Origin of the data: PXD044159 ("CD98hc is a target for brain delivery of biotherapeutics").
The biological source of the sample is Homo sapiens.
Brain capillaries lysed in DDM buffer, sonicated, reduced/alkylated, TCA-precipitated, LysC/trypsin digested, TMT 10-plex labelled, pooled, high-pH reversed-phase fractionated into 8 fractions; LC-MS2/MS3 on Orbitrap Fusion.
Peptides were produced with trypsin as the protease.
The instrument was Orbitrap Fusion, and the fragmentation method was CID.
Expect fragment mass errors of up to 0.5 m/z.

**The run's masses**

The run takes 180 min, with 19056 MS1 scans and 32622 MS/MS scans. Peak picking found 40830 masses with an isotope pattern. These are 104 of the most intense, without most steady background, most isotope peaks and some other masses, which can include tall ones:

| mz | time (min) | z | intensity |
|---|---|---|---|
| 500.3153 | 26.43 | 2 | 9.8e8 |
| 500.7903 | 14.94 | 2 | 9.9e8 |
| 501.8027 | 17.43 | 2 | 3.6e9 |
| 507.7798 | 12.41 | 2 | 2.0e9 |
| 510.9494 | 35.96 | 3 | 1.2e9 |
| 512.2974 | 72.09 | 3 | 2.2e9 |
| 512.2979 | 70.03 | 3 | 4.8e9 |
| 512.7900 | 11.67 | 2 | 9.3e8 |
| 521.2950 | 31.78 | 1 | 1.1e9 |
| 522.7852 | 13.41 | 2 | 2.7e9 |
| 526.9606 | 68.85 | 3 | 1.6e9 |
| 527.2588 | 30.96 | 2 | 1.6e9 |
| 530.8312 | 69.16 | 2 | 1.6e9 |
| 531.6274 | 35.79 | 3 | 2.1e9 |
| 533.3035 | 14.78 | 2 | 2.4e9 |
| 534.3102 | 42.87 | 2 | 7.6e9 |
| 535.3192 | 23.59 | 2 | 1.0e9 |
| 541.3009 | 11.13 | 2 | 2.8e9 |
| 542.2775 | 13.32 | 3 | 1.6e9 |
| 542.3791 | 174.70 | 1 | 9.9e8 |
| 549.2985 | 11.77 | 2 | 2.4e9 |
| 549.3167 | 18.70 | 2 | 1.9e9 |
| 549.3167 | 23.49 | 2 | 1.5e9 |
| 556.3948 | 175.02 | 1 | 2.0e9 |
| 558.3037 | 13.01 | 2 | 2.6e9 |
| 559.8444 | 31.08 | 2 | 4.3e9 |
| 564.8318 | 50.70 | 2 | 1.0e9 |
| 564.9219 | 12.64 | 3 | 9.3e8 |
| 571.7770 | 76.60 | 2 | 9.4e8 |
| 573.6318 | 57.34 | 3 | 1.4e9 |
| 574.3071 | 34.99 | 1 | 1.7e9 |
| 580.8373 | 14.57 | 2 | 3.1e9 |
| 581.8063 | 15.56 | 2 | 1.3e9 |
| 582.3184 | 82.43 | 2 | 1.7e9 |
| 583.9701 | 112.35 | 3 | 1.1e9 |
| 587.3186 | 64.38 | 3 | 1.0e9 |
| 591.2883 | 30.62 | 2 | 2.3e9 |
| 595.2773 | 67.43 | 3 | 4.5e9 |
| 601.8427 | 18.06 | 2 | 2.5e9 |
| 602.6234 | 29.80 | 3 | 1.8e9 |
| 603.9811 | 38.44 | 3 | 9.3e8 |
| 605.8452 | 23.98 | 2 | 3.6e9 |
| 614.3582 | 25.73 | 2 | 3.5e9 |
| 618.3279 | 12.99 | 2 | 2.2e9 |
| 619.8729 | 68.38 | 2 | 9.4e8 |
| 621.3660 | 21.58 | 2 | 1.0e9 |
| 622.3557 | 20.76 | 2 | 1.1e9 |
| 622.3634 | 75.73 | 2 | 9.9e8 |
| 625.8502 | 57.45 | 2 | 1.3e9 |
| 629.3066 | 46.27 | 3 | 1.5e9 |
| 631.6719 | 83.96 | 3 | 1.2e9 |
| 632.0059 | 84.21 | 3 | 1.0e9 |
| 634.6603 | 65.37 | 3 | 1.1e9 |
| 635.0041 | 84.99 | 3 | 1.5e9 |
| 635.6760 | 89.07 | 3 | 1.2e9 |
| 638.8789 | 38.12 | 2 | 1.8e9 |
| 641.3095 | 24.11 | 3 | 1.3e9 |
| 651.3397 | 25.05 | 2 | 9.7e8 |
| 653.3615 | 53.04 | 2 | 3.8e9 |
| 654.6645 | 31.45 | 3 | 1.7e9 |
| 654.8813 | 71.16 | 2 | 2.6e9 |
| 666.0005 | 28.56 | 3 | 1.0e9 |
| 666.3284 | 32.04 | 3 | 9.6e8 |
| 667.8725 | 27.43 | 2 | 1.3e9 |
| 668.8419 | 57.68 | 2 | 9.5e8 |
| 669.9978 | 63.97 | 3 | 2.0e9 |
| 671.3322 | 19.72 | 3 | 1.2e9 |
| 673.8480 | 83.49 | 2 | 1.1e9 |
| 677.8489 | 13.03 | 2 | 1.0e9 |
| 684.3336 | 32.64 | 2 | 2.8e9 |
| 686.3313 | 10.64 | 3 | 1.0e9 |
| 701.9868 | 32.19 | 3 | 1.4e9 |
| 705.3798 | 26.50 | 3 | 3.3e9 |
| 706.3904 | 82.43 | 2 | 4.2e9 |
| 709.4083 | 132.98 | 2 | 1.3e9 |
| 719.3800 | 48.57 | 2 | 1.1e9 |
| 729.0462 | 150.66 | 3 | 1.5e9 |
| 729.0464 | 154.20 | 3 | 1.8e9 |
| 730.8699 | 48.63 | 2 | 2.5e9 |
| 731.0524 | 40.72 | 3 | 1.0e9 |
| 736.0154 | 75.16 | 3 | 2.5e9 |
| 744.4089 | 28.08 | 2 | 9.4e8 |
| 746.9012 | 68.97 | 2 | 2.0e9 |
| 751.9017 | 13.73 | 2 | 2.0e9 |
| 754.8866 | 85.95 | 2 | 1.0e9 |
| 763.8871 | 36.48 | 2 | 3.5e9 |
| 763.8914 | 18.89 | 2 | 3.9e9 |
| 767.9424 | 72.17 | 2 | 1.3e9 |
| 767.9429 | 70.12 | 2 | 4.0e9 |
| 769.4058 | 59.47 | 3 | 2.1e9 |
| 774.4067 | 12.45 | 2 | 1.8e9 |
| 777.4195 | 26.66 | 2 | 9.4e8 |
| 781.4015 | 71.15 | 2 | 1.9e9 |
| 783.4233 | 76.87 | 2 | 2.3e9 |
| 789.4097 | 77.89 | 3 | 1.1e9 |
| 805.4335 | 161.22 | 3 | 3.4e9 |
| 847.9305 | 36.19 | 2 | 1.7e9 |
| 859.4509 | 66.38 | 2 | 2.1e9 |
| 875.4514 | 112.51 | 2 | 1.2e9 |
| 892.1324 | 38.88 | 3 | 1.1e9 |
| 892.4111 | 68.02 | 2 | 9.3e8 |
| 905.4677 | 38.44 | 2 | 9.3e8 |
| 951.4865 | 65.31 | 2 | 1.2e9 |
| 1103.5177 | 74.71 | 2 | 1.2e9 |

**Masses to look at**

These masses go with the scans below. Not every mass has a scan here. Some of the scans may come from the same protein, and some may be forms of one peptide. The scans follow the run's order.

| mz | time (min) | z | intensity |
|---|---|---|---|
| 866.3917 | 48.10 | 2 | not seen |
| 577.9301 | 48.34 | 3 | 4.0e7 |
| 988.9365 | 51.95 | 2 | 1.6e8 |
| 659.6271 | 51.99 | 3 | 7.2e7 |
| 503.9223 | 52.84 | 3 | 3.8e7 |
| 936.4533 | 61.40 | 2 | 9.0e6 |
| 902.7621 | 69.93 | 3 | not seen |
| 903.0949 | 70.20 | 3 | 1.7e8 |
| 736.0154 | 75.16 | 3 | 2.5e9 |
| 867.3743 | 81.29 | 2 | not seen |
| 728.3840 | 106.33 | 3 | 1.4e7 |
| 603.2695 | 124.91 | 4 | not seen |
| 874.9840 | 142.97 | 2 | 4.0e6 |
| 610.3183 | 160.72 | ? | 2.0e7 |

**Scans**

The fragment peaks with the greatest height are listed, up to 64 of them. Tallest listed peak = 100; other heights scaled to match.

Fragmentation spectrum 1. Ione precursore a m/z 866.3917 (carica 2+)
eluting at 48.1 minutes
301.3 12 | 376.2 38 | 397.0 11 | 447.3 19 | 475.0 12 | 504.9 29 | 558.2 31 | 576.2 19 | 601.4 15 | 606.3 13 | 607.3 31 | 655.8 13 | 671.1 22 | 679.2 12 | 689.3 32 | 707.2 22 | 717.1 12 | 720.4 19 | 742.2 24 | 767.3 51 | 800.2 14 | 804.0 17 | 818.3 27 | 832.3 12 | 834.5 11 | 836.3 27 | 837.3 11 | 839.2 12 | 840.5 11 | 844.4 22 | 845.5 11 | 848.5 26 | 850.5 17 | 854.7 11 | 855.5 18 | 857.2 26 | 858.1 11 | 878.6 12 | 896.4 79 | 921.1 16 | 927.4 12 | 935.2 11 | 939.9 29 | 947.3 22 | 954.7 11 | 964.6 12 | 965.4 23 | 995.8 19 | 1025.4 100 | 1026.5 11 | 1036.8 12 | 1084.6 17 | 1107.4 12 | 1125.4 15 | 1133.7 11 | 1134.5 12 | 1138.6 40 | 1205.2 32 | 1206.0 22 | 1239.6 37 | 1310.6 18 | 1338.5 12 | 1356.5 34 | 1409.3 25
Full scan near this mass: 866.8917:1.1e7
Explained peaks: y1 376.2; y2 447.3; y3 607.3; y4 767.3; y5 896.4; y6 1025.4; y7 1138.6; y8 1239.6; y9 1310.6; y9(2+) 655.8; y10(2+) 720.4; b6 707.2; b7 836.3; b8 965.4; b9 1125.4; b11 1356.5; b4-H2O 475.0; b5-H2O 576.2; b6-H2O 689.3; b7-H2O 818.3; b8-H2O 947.3; b9-H2O 1107.4; b11-H2O 1338.5; p-H2O(2+) 857.2; b7 isotope 837.3; y6 isotope 1026.5
Potential peptides:
1. EYEATLEEC[Carbamidomethyl]C[Carbamidomethyl]AK[TMT6plex]: 99%

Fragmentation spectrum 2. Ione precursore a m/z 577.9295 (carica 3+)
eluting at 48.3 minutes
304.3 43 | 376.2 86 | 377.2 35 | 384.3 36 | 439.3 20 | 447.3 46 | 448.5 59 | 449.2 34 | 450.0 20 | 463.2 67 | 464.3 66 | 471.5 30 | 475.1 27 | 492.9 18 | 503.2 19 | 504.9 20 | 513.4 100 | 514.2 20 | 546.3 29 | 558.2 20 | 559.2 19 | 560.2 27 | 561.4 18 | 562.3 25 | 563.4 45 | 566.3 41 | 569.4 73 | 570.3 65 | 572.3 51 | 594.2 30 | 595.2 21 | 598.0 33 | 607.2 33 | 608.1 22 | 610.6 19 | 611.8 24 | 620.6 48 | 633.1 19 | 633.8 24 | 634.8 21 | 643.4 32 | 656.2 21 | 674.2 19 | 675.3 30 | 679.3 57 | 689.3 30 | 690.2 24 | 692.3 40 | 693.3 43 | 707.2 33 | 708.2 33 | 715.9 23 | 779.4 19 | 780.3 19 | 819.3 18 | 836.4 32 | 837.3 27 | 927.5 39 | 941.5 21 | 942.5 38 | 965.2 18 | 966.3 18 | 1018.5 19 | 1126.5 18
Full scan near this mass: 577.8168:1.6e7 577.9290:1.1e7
Same neutral mass as scan 1, in a different charge state and at about the same time. Recurring here: that scan's b6, b7, b8, y1, y2, y3 and y9(2+).
Explained peaks: y1 376.2; y2 447.3; y3 607.2; y3(2+) 304.3; y4(2+) 384.3; y6(2+) 513.4; y8(2+) 620.6; y9(2+) 656.2; b4 492.9; b5 594.2; b6 707.2; b7 836.4; b8 965.2; b9(2+) 563.4; b10(2+) 643.4; b11(2+) 679.3; b4-H2O 475.1
Potential peptides:
1. EYEATLEEC[Carbamidomethyl]C[Carbamidomethyl]AK[TMT6plex]: 99%

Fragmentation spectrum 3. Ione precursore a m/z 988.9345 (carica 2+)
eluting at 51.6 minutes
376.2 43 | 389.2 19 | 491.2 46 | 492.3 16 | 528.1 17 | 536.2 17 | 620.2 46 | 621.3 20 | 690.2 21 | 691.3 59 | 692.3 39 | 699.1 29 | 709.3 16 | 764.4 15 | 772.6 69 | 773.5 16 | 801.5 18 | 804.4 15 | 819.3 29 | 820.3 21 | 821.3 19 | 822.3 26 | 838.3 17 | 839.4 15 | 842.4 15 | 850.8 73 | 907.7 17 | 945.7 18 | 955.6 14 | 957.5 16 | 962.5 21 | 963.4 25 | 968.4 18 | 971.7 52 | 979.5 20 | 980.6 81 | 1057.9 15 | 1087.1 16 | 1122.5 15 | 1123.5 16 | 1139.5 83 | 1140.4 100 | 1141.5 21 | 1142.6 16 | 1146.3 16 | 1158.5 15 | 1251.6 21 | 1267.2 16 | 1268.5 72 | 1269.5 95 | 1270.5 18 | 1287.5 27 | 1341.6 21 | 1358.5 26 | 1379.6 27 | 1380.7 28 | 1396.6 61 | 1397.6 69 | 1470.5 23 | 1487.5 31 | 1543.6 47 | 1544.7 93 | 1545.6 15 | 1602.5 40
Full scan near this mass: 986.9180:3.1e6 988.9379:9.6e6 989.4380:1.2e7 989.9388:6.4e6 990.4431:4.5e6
Explained peaks: y1 376.2; y2 491.2; y3 620.2; y4 691.3; y5 819.3; y6 979.5; y7 1139.5; y8 1268.5; y9 1396.6; y10 1543.6; y10(2+) 772.6; y11(2+) 822.3; y12(2+) 850.8; b6 709.3; b7 838.3; b9 1158.5; y6-NH3 962.5; y7-NH3 1122.5; b9-H2O 1140.4; y2 isotope 492.3; y3 isotope 621.3; b9-H2O isotope 1141.5
Potential peptides:
1. YNGVFQEC[Carbamidomethyl]C[Carbamidomethyl]QAEDK[TMT6plex]: 99%

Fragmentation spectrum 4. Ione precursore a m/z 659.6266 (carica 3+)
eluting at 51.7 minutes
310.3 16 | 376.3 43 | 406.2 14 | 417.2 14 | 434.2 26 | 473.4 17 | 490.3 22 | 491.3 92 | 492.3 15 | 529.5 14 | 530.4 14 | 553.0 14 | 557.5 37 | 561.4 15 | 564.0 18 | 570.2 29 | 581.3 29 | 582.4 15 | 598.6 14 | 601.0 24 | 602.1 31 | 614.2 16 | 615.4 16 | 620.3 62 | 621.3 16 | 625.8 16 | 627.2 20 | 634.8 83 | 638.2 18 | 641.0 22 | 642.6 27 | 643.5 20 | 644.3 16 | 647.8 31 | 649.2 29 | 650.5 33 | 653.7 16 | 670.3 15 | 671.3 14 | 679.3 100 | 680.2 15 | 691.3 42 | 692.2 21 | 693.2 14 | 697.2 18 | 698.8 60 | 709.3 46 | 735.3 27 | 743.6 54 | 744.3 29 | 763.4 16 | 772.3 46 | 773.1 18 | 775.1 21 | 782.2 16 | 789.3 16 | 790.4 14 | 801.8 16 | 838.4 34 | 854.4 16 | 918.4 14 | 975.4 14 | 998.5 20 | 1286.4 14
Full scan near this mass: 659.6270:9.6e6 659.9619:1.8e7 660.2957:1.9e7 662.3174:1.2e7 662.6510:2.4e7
The same neutral mass as scan 3, at another charge and at about the same time. The peaks in common include scan 3's b6, b7, y1, y2, y3, y4 and y10(2+).
Explained peaks: y1 376.3; y2 491.3; y3 620.3; y4 691.3; y6(2+) 490.3; y7(2+) 570.2; y8(2+) 634.8; y9(2+) 698.8; y10(2+) 772.3; b4 434.2; b5 581.3; b6 709.3; b7 838.4; b8 998.5; b11(2+) 679.3; b12(2+) 743.6; b13(2+) 801.8; y10-H2O(2+) 763.4; b11-H2O(2+) 670.3; a4 406.2; p-H2O(3+) 653.7; y2 isotope 492.3; y3 isotope 621.3; y4 isotope 692.2
Potential peptides:
1. YNGVFQEC[Carbamidomethyl]C[Carbamidomethyl]QAEDK[TMT6plex]: 99%

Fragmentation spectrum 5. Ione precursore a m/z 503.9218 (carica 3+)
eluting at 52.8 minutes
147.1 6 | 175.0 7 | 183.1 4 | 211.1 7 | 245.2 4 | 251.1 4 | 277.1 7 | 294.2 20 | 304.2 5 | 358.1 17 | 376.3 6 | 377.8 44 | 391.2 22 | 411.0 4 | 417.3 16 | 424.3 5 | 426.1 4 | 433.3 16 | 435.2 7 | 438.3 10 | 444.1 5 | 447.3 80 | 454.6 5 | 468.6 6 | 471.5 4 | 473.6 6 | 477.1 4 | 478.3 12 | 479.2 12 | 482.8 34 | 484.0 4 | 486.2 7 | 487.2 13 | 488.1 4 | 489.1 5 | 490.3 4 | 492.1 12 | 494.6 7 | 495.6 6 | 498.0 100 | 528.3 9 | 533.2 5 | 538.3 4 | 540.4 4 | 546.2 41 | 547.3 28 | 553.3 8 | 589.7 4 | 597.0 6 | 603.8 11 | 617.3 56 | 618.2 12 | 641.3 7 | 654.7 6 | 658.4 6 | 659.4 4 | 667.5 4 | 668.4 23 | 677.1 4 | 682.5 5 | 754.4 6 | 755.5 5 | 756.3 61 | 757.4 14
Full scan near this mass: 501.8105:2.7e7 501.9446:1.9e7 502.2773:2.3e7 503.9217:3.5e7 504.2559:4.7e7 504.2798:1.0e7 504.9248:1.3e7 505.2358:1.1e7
Explained peaks: y1 175.0; y2 304.2; y3 417.3; y4 546.2; y5 617.3; y6 754.4; y6(2+) 377.8; y7(2+) 435.2; b2 478.3; b3 641.3; b4 756.3; b5(2+) 447.3; b6(2+) 482.8; b8(2+) 603.8; b9(2+) 668.4; y4-H2O 528.3; b5-H2O(2+) 438.3; p-H2O(3+) 498.0; y5 isotope 618.2; b4 isotope 757.4
Potential peptides:
1. [TMT6plex]-FTYDHAELER: 99%

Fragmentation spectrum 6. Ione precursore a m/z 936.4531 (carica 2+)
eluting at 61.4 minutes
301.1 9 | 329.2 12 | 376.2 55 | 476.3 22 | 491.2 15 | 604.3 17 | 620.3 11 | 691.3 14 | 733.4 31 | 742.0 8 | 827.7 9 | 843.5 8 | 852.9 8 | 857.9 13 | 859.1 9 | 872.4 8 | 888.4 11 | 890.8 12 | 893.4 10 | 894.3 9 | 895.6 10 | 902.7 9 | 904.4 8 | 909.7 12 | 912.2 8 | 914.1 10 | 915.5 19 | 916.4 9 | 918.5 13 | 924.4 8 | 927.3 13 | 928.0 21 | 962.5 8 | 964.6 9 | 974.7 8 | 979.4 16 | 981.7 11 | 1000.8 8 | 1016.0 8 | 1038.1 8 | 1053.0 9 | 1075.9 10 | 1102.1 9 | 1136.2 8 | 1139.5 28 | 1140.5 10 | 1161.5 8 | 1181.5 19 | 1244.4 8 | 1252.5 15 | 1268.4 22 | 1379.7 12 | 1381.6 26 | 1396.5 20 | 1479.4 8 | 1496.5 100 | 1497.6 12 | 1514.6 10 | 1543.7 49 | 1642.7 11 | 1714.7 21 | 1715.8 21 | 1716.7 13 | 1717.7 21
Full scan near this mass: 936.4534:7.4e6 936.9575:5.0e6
Relative to scan 3, this peptide measures about 104.96 Da lighter. The peaks in common include that scan's y2, y3, y4, y6, y7, y8, y9 and y10. Shifted by that mass: scan 3's b6 to 604.3 (b3 here), b7 to 733.4 (b4 here).
Explained peaks: y1 376.2; y2 491.2; y3 620.3; y4 691.3; y6 979.4; y7 1139.5; y8 1268.4; y9 1396.5; y10 1543.7; b1 329.2; b2 476.3; b3 604.3; b4 733.4; b5 893.4; b7 1181.5; b8 1252.5; b9 1381.6; b10 1496.5; y6-NH3 962.5; b10-NH3 1479.4; a1 301.1; p-H2O(2+) 927.3; y7 isotope 1140.5; b10 isotope 1497.6
Potential peptides:
1. [TMT6plex]-VFQEC[Carbamidomethyl]C[Carbamidomethyl]QAEDK[TMT6plex]: 99%

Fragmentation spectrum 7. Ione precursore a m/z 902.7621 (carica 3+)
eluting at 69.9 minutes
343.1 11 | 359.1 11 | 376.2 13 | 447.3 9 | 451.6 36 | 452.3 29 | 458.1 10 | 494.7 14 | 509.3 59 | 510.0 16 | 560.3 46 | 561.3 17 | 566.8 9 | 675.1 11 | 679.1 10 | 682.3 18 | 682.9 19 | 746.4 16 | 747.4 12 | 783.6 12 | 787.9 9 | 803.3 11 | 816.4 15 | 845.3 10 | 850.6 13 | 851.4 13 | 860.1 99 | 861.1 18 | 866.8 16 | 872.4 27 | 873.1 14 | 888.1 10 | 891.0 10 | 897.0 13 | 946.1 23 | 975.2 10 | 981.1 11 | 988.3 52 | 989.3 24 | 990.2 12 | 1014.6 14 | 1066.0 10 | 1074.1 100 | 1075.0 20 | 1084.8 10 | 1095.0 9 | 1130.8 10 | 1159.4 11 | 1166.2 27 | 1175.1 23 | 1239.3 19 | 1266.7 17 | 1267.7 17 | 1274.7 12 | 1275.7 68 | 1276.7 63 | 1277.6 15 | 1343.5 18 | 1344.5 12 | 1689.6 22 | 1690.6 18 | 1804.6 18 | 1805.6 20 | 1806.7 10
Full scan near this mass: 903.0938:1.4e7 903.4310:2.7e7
Explained peaks: y1 376.2; y2 447.3; y3 560.3; y5 746.4; y6(2+) 451.6; y7(2+) 509.3; y8(2+) 566.8; y10(2+) 682.3; y12(2+) 803.3; y13(2+) 860.1; y15(2+) 946.1; y16(2+) 1014.6; y18(3+) 783.6; b1 359.1; b3 679.1; b4 816.4; b6 988.3; b6(2+) 494.7; b9 1343.5; b11(2+) 787.9; b12 1689.6; b13 1804.6; b14(2+) 981.1; b16(2+) 1074.1; b17(2+) 1130.8; b18(2+) 1166.2; b12(2+) or a5 845.3; p-H2O(3+) 897.0; y3 isotope 561.3; b6 isotope 989.3; b9 isotope 1344.5; b12 isotope 1690.6; b13 isotope 1805.6
Potential peptides:
1. [TMT6plex]-EC[Carbamidomethyl]C[Carbamidomethyl]HGDLLEC[Carbamidomethyl]ADDRADLAK[TMT6plex]: 99%

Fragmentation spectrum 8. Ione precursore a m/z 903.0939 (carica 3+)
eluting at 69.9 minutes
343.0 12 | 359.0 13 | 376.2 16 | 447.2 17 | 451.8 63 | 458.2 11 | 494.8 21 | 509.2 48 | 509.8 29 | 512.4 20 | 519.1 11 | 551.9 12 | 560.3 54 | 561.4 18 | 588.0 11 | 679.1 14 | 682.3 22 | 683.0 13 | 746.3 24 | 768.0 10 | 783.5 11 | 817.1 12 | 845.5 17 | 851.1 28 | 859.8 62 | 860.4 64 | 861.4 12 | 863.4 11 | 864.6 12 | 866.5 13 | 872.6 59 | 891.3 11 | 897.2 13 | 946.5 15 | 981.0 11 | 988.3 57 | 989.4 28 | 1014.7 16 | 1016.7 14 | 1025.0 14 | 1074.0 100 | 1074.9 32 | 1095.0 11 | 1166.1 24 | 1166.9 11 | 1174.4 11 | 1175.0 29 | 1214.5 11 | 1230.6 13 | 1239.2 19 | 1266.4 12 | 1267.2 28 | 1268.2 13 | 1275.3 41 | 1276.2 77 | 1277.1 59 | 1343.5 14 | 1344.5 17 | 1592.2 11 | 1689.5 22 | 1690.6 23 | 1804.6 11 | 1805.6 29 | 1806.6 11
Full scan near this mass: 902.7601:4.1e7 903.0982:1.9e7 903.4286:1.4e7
Explained peaks: y1 376.2; y2 447.2; y3 560.3; y5 746.3; y6(2+) 451.8; y7(2+) 509.2; y10(2+) 682.3; y13(2+) 860.4; y16(2+) 1014.7; y17(2+) 1095.0; y18(2+) 1175.0; y18(3+) 783.5; b1 359.0; b2 519.1; b3 679.1; b6 988.3; b6(2+) 494.8; b8 1214.5; b9 1343.5; b12 1689.5; b12(2+) 845.5; b13 1804.6; b14(2+) 981.0; b15(2+) 1016.7; b16(2+) 1074.0; b18(2+) 1166.1; y3 isotope 561.4; b6 isotope 989.4; b12 isotope 1690.6
Potential peptides:
1. [TMT6plex]-EC[Carbamidomethyl]C[Carbamidomethyl]HGDLLEC[Carbamidomethyl]ADDRADLAK[TMT6plex] with an M+1 precursor: 90%

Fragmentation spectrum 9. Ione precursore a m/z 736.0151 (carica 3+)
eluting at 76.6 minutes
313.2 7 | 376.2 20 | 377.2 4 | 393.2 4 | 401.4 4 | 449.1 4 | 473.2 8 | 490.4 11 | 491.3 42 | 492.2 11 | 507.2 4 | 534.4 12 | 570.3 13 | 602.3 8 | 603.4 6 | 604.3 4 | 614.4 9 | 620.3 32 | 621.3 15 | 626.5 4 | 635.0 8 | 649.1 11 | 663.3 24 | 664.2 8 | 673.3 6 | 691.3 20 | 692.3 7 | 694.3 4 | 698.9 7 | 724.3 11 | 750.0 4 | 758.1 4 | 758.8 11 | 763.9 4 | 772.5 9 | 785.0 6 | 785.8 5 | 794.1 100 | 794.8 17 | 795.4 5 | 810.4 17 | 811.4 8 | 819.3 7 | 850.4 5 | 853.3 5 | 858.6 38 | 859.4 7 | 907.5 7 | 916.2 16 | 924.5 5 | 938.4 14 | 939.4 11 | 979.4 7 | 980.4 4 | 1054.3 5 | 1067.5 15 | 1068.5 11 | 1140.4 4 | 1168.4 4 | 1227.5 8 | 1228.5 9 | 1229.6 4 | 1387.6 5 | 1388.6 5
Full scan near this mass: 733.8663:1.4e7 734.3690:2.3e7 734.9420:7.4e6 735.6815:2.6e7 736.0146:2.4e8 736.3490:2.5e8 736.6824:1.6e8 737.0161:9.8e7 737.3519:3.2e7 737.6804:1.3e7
Relative to scan 4, the neutral mass is about 229.17 Da heavier. The peaks in common include scan 4's y2, y3, y4, y6(2+), y7(2+), y8(2+), y9(2+) and y10(2+). Shifted by that mass: scan 4's b4 to 663.3, b5 to 810.4, b6 to 938.4, b7 to 1067.5, b8 to 1227.5.
Explained peaks: y1 376.2; y2 491.3; y3 620.3; y4 691.3; y5 819.3; y6 979.4; y6(2+) 490.4; y7(2+) 570.3; y8(2+) 635.0; y9(2+) 698.9; y10(2+) 772.5; y12(2+) 850.4; b1 393.2; b2 507.2; b4 663.3; b5 810.4; b6 938.4; b7 1067.5; b7(2+) 534.4; b8 1227.5; b8(2+) 614.4; b9 1387.6; b9(2+) 694.3; b10(2+) 758.8; b11(2+) 794.1; b12(2+) 858.6; b13(2+) 916.2; y2-H2O 473.2; y3-H2O 602.3; y4-H2O 673.3; b11-H2O(2+) 785.0; y1 isotope 377.2; y2 isotope 492.2; y3 isotope 621.3; b4 isotope 664.2; y4 isotope 692.3; b5 isotope 811.4; y6 isotope 980.4; b7 isotope 1068.5; b9 isotope 1388.6
Potential peptides:
1. [TMT6plex]-YNGVFQEC[Carbamidomethyl]C[Carbamidomethyl]QAEDK[TMT6plex]: 99%

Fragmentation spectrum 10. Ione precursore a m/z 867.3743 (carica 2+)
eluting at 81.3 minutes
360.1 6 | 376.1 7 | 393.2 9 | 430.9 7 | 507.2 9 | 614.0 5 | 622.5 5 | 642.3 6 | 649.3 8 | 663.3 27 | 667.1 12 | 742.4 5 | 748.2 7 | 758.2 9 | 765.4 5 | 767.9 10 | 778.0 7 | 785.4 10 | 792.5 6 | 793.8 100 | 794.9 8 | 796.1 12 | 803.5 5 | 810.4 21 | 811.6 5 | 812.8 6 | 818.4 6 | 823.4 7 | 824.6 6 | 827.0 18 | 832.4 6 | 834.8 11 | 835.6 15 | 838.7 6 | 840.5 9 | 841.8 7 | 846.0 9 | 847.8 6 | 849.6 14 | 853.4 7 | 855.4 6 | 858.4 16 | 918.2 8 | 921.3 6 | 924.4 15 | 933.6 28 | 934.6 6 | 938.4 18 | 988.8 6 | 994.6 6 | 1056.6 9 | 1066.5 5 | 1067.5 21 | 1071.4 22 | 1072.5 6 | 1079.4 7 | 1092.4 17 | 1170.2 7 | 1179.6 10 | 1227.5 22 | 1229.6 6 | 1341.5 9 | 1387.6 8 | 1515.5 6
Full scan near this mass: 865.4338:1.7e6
Against scan 9, the neutral mass is about 472.29 Da lighter. The peaks in common include that scan's b1, b4, b5, b6, b7 and b9.
Explained peaks: y5 667.1; y7 924.4; y8 1071.4; y11 1341.5; b1 393.2; b4 663.3; b5 810.4; b6 938.4; b7 1067.5; b9 1387.6; b10 1515.5; y5-H2O 649.3; b5-H2O 792.5; b6-NH3 921.3; b2 or y4 507.2; b8 or y10 1227.5; p-H2O(2+) 858.4; b5 isotope 811.6; y8 isotope 1072.5
Potential peptides:
1. [TMT6plex]-YNGVFQEC[Carbamidomethyl]C[Carbamidomethyl]QAE: 99%

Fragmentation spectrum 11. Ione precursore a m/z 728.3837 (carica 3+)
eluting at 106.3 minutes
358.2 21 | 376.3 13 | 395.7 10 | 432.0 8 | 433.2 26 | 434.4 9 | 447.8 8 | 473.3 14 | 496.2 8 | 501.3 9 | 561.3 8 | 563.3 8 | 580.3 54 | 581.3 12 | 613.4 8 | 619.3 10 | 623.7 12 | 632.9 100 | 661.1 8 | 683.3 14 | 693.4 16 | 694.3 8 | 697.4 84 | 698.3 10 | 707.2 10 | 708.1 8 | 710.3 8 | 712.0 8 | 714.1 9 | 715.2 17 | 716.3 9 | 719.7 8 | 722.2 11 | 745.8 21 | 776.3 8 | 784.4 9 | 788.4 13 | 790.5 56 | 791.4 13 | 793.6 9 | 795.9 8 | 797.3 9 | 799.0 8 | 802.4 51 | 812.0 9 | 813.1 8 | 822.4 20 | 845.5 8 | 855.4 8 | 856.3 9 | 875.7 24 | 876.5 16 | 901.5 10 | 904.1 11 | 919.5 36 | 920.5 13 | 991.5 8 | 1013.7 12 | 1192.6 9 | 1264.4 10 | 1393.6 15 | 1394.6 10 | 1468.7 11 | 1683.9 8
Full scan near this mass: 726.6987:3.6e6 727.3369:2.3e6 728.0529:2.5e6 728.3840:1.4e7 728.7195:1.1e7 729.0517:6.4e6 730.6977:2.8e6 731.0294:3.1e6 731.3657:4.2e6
Explained peaks: y1 376.3; y2 433.2; y3 580.3; y4 693.4; y5 790.5; y5(2+) 395.7; y6 919.5; y9 1192.6; y10(2+) 661.1; y11 1468.7; b2 501.3; b4 715.2; b5(2+) 432.0; b6 991.5; b6(2+) 496.2; b9 1264.4; b9(2+) 632.9; b10 1393.6; b11(2+) 745.8; b12(2+) 802.4; y3-NH3 563.3; y6-H2O 901.5; b12-H2O(2+) 793.6; a2 473.3; b10(2+) or b4-H2O 697.4; y2 isotope 434.4; y3 isotope 581.3; y4 isotope 694.3; b4 isotope 716.3; y5 isotope 791.4; y6 isotope 920.5; b10 isotope 1394.6
Potential peptides:
1. [TMT6plex]-RDVDFEGTDEPIFGK[TMT6plex]: 99%

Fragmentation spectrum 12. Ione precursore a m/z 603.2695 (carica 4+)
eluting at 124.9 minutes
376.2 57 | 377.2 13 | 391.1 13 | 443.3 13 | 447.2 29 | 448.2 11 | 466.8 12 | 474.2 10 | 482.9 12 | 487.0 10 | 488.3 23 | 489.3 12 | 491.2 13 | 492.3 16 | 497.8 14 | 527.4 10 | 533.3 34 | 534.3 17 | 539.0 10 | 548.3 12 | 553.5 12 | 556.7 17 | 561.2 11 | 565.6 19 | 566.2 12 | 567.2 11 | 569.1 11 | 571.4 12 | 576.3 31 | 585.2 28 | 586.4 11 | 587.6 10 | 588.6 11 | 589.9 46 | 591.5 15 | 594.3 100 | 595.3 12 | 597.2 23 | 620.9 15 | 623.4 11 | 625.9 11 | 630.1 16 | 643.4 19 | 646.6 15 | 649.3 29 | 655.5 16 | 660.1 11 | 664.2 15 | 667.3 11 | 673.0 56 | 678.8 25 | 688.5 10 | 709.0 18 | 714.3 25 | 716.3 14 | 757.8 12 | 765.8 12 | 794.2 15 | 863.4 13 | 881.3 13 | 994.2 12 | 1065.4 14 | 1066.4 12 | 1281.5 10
Explained peaks: y1 376.2; y2 447.2; y7(2+) 492.3; y10(2+) 673.0; y11(2+) 709.0; b7 794.2; b8 881.3; b9 994.2; b10 1065.4; b10(2+) 533.3; b11(2+) 576.3; b13(2+) 714.3; b14(2+) 757.8; y1 isotope 377.2; y2 isotope 448.2; b10 isotope 1066.4
Potential peptides:
1. SGEEDFESLASQFSDC[Carbamidomethyl]SSAK[TMT6plex]: 99%

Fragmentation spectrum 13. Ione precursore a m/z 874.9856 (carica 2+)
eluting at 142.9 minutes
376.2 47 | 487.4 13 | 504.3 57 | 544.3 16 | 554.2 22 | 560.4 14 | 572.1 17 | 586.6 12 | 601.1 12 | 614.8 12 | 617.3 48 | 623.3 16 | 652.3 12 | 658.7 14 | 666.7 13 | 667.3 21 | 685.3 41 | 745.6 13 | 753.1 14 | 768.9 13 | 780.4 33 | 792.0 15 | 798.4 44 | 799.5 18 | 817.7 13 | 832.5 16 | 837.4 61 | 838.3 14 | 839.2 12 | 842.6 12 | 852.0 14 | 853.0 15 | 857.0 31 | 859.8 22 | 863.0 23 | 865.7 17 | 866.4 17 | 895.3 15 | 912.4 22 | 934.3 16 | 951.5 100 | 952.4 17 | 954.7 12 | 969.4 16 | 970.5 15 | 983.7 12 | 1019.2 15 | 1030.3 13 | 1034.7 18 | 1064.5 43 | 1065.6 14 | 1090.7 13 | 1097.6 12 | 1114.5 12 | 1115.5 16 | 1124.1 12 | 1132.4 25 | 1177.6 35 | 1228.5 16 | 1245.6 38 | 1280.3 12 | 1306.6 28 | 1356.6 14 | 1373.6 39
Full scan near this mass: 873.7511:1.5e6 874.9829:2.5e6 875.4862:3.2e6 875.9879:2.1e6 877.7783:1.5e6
Explained peaks: y1 376.2; y2 504.3; y3 617.3; y4 780.4; y5 837.4; y6 951.5; y7 1064.5; y8 1177.6; y9 1306.6; b5 572.1; b6 685.3; b7 798.4; b8 912.4; b9 969.4; b10 1132.4; b11 1245.6; b12 1373.6; b5-H2O 554.2; b6-H2O 667.3; b8-NH3 895.3; b10-H2O 1114.5; b10-NH3 1115.5; b11-NH3 1228.5; b12-NH3 1356.6; b7 isotope 799.5; y5 isotope 838.3; y7 isotope 1065.6
Potential peptides:
1. EEALELINGYIQK[TMT6plex]: 99%

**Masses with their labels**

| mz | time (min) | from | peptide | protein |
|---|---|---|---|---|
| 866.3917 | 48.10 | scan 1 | EYEATLEEC[Carbamidomethyl]C[Carbamidomethyl]AK[TMT6plex] | ALB of Bos taurus, a contaminant |
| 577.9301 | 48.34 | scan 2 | EYEATLEEC[Carbamidomethyl]C[Carbamidomethyl]AK[TMT6plex] | ALB of Bos taurus, a contaminant |
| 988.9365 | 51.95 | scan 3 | YNGVFQEC[Carbamidomethyl]C[Carbamidomethyl]QAEDK[TMT6plex] | ALB of Bos taurus, a contaminant |
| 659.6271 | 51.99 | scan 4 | YNGVFQEC[Carbamidomethyl]C[Carbamidomethyl]QAEDK[TMT6plex] | ALB of Bos taurus, a contaminant |
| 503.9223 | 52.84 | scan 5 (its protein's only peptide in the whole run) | [TMT6plex]-FTYDHAELER | FLT1 (rests on one peptide) |
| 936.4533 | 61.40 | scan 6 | [TMT6plex]-VFQEC[Carbamidomethyl]C[Carbamidomethyl]QAEDK[TMT6plex] | ALB of Bos taurus, a contaminant |
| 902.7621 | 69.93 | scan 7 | [TMT6plex]-EC[Carbamidomethyl]C[Carbamidomethyl]HGDLLEC[Carbamidomethyl]ADDRADLAK[TMT6plex] | ALB of Bos taurus, a contaminant |
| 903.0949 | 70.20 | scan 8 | [TMT6plex]-EC[Carbamidomethyl]C[Carbamidomethyl]HGDLLEC[Carbamidomethyl]ADDRADLAK[TMT6plex] with an M+1 precursor | ALB of Bos taurus, a contaminant |
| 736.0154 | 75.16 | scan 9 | [TMT6plex]-YNGVFQEC[Carbamidomethyl]C[Carbamidomethyl]QAEDK[TMT6plex] | ALB of Bos taurus, a contaminant |
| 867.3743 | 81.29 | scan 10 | [TMT6plex]-YNGVFQEC[Carbamidomethyl]C[Carbamidomethyl]QAE | ALB of Bos taurus, a contaminant |
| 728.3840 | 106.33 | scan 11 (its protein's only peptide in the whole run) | [TMT6plex]-RDVDFEGTDEPIFGK[TMT6plex] | MTREX (rests on one peptide) |
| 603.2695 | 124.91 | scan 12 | SGEEDFESLASQFSDC[Carbamidomethyl]SSAK[TMT6plex] | PIN1 |
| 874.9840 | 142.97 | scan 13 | EEALELINGYIQK[TMT6plex] | PIN1 |
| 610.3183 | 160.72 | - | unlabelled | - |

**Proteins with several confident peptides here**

- Scans 1, 2, 3, 4, 6, 7, 8, 9 and 10: 5 peptides of Albumin (ALB, P02769, Bos taurus), a common contaminant. These scans cover residues 184-197, 267-285 and 375-386 of its 607 residues.
- Scans 12 and 13: 2 peptides of Peptidyl-prolyl cis-trans isomerase NIMA-interacting 1 (PIN1, Q13526). These scans cover residues 83-95 and 98-117 of its 163 residues.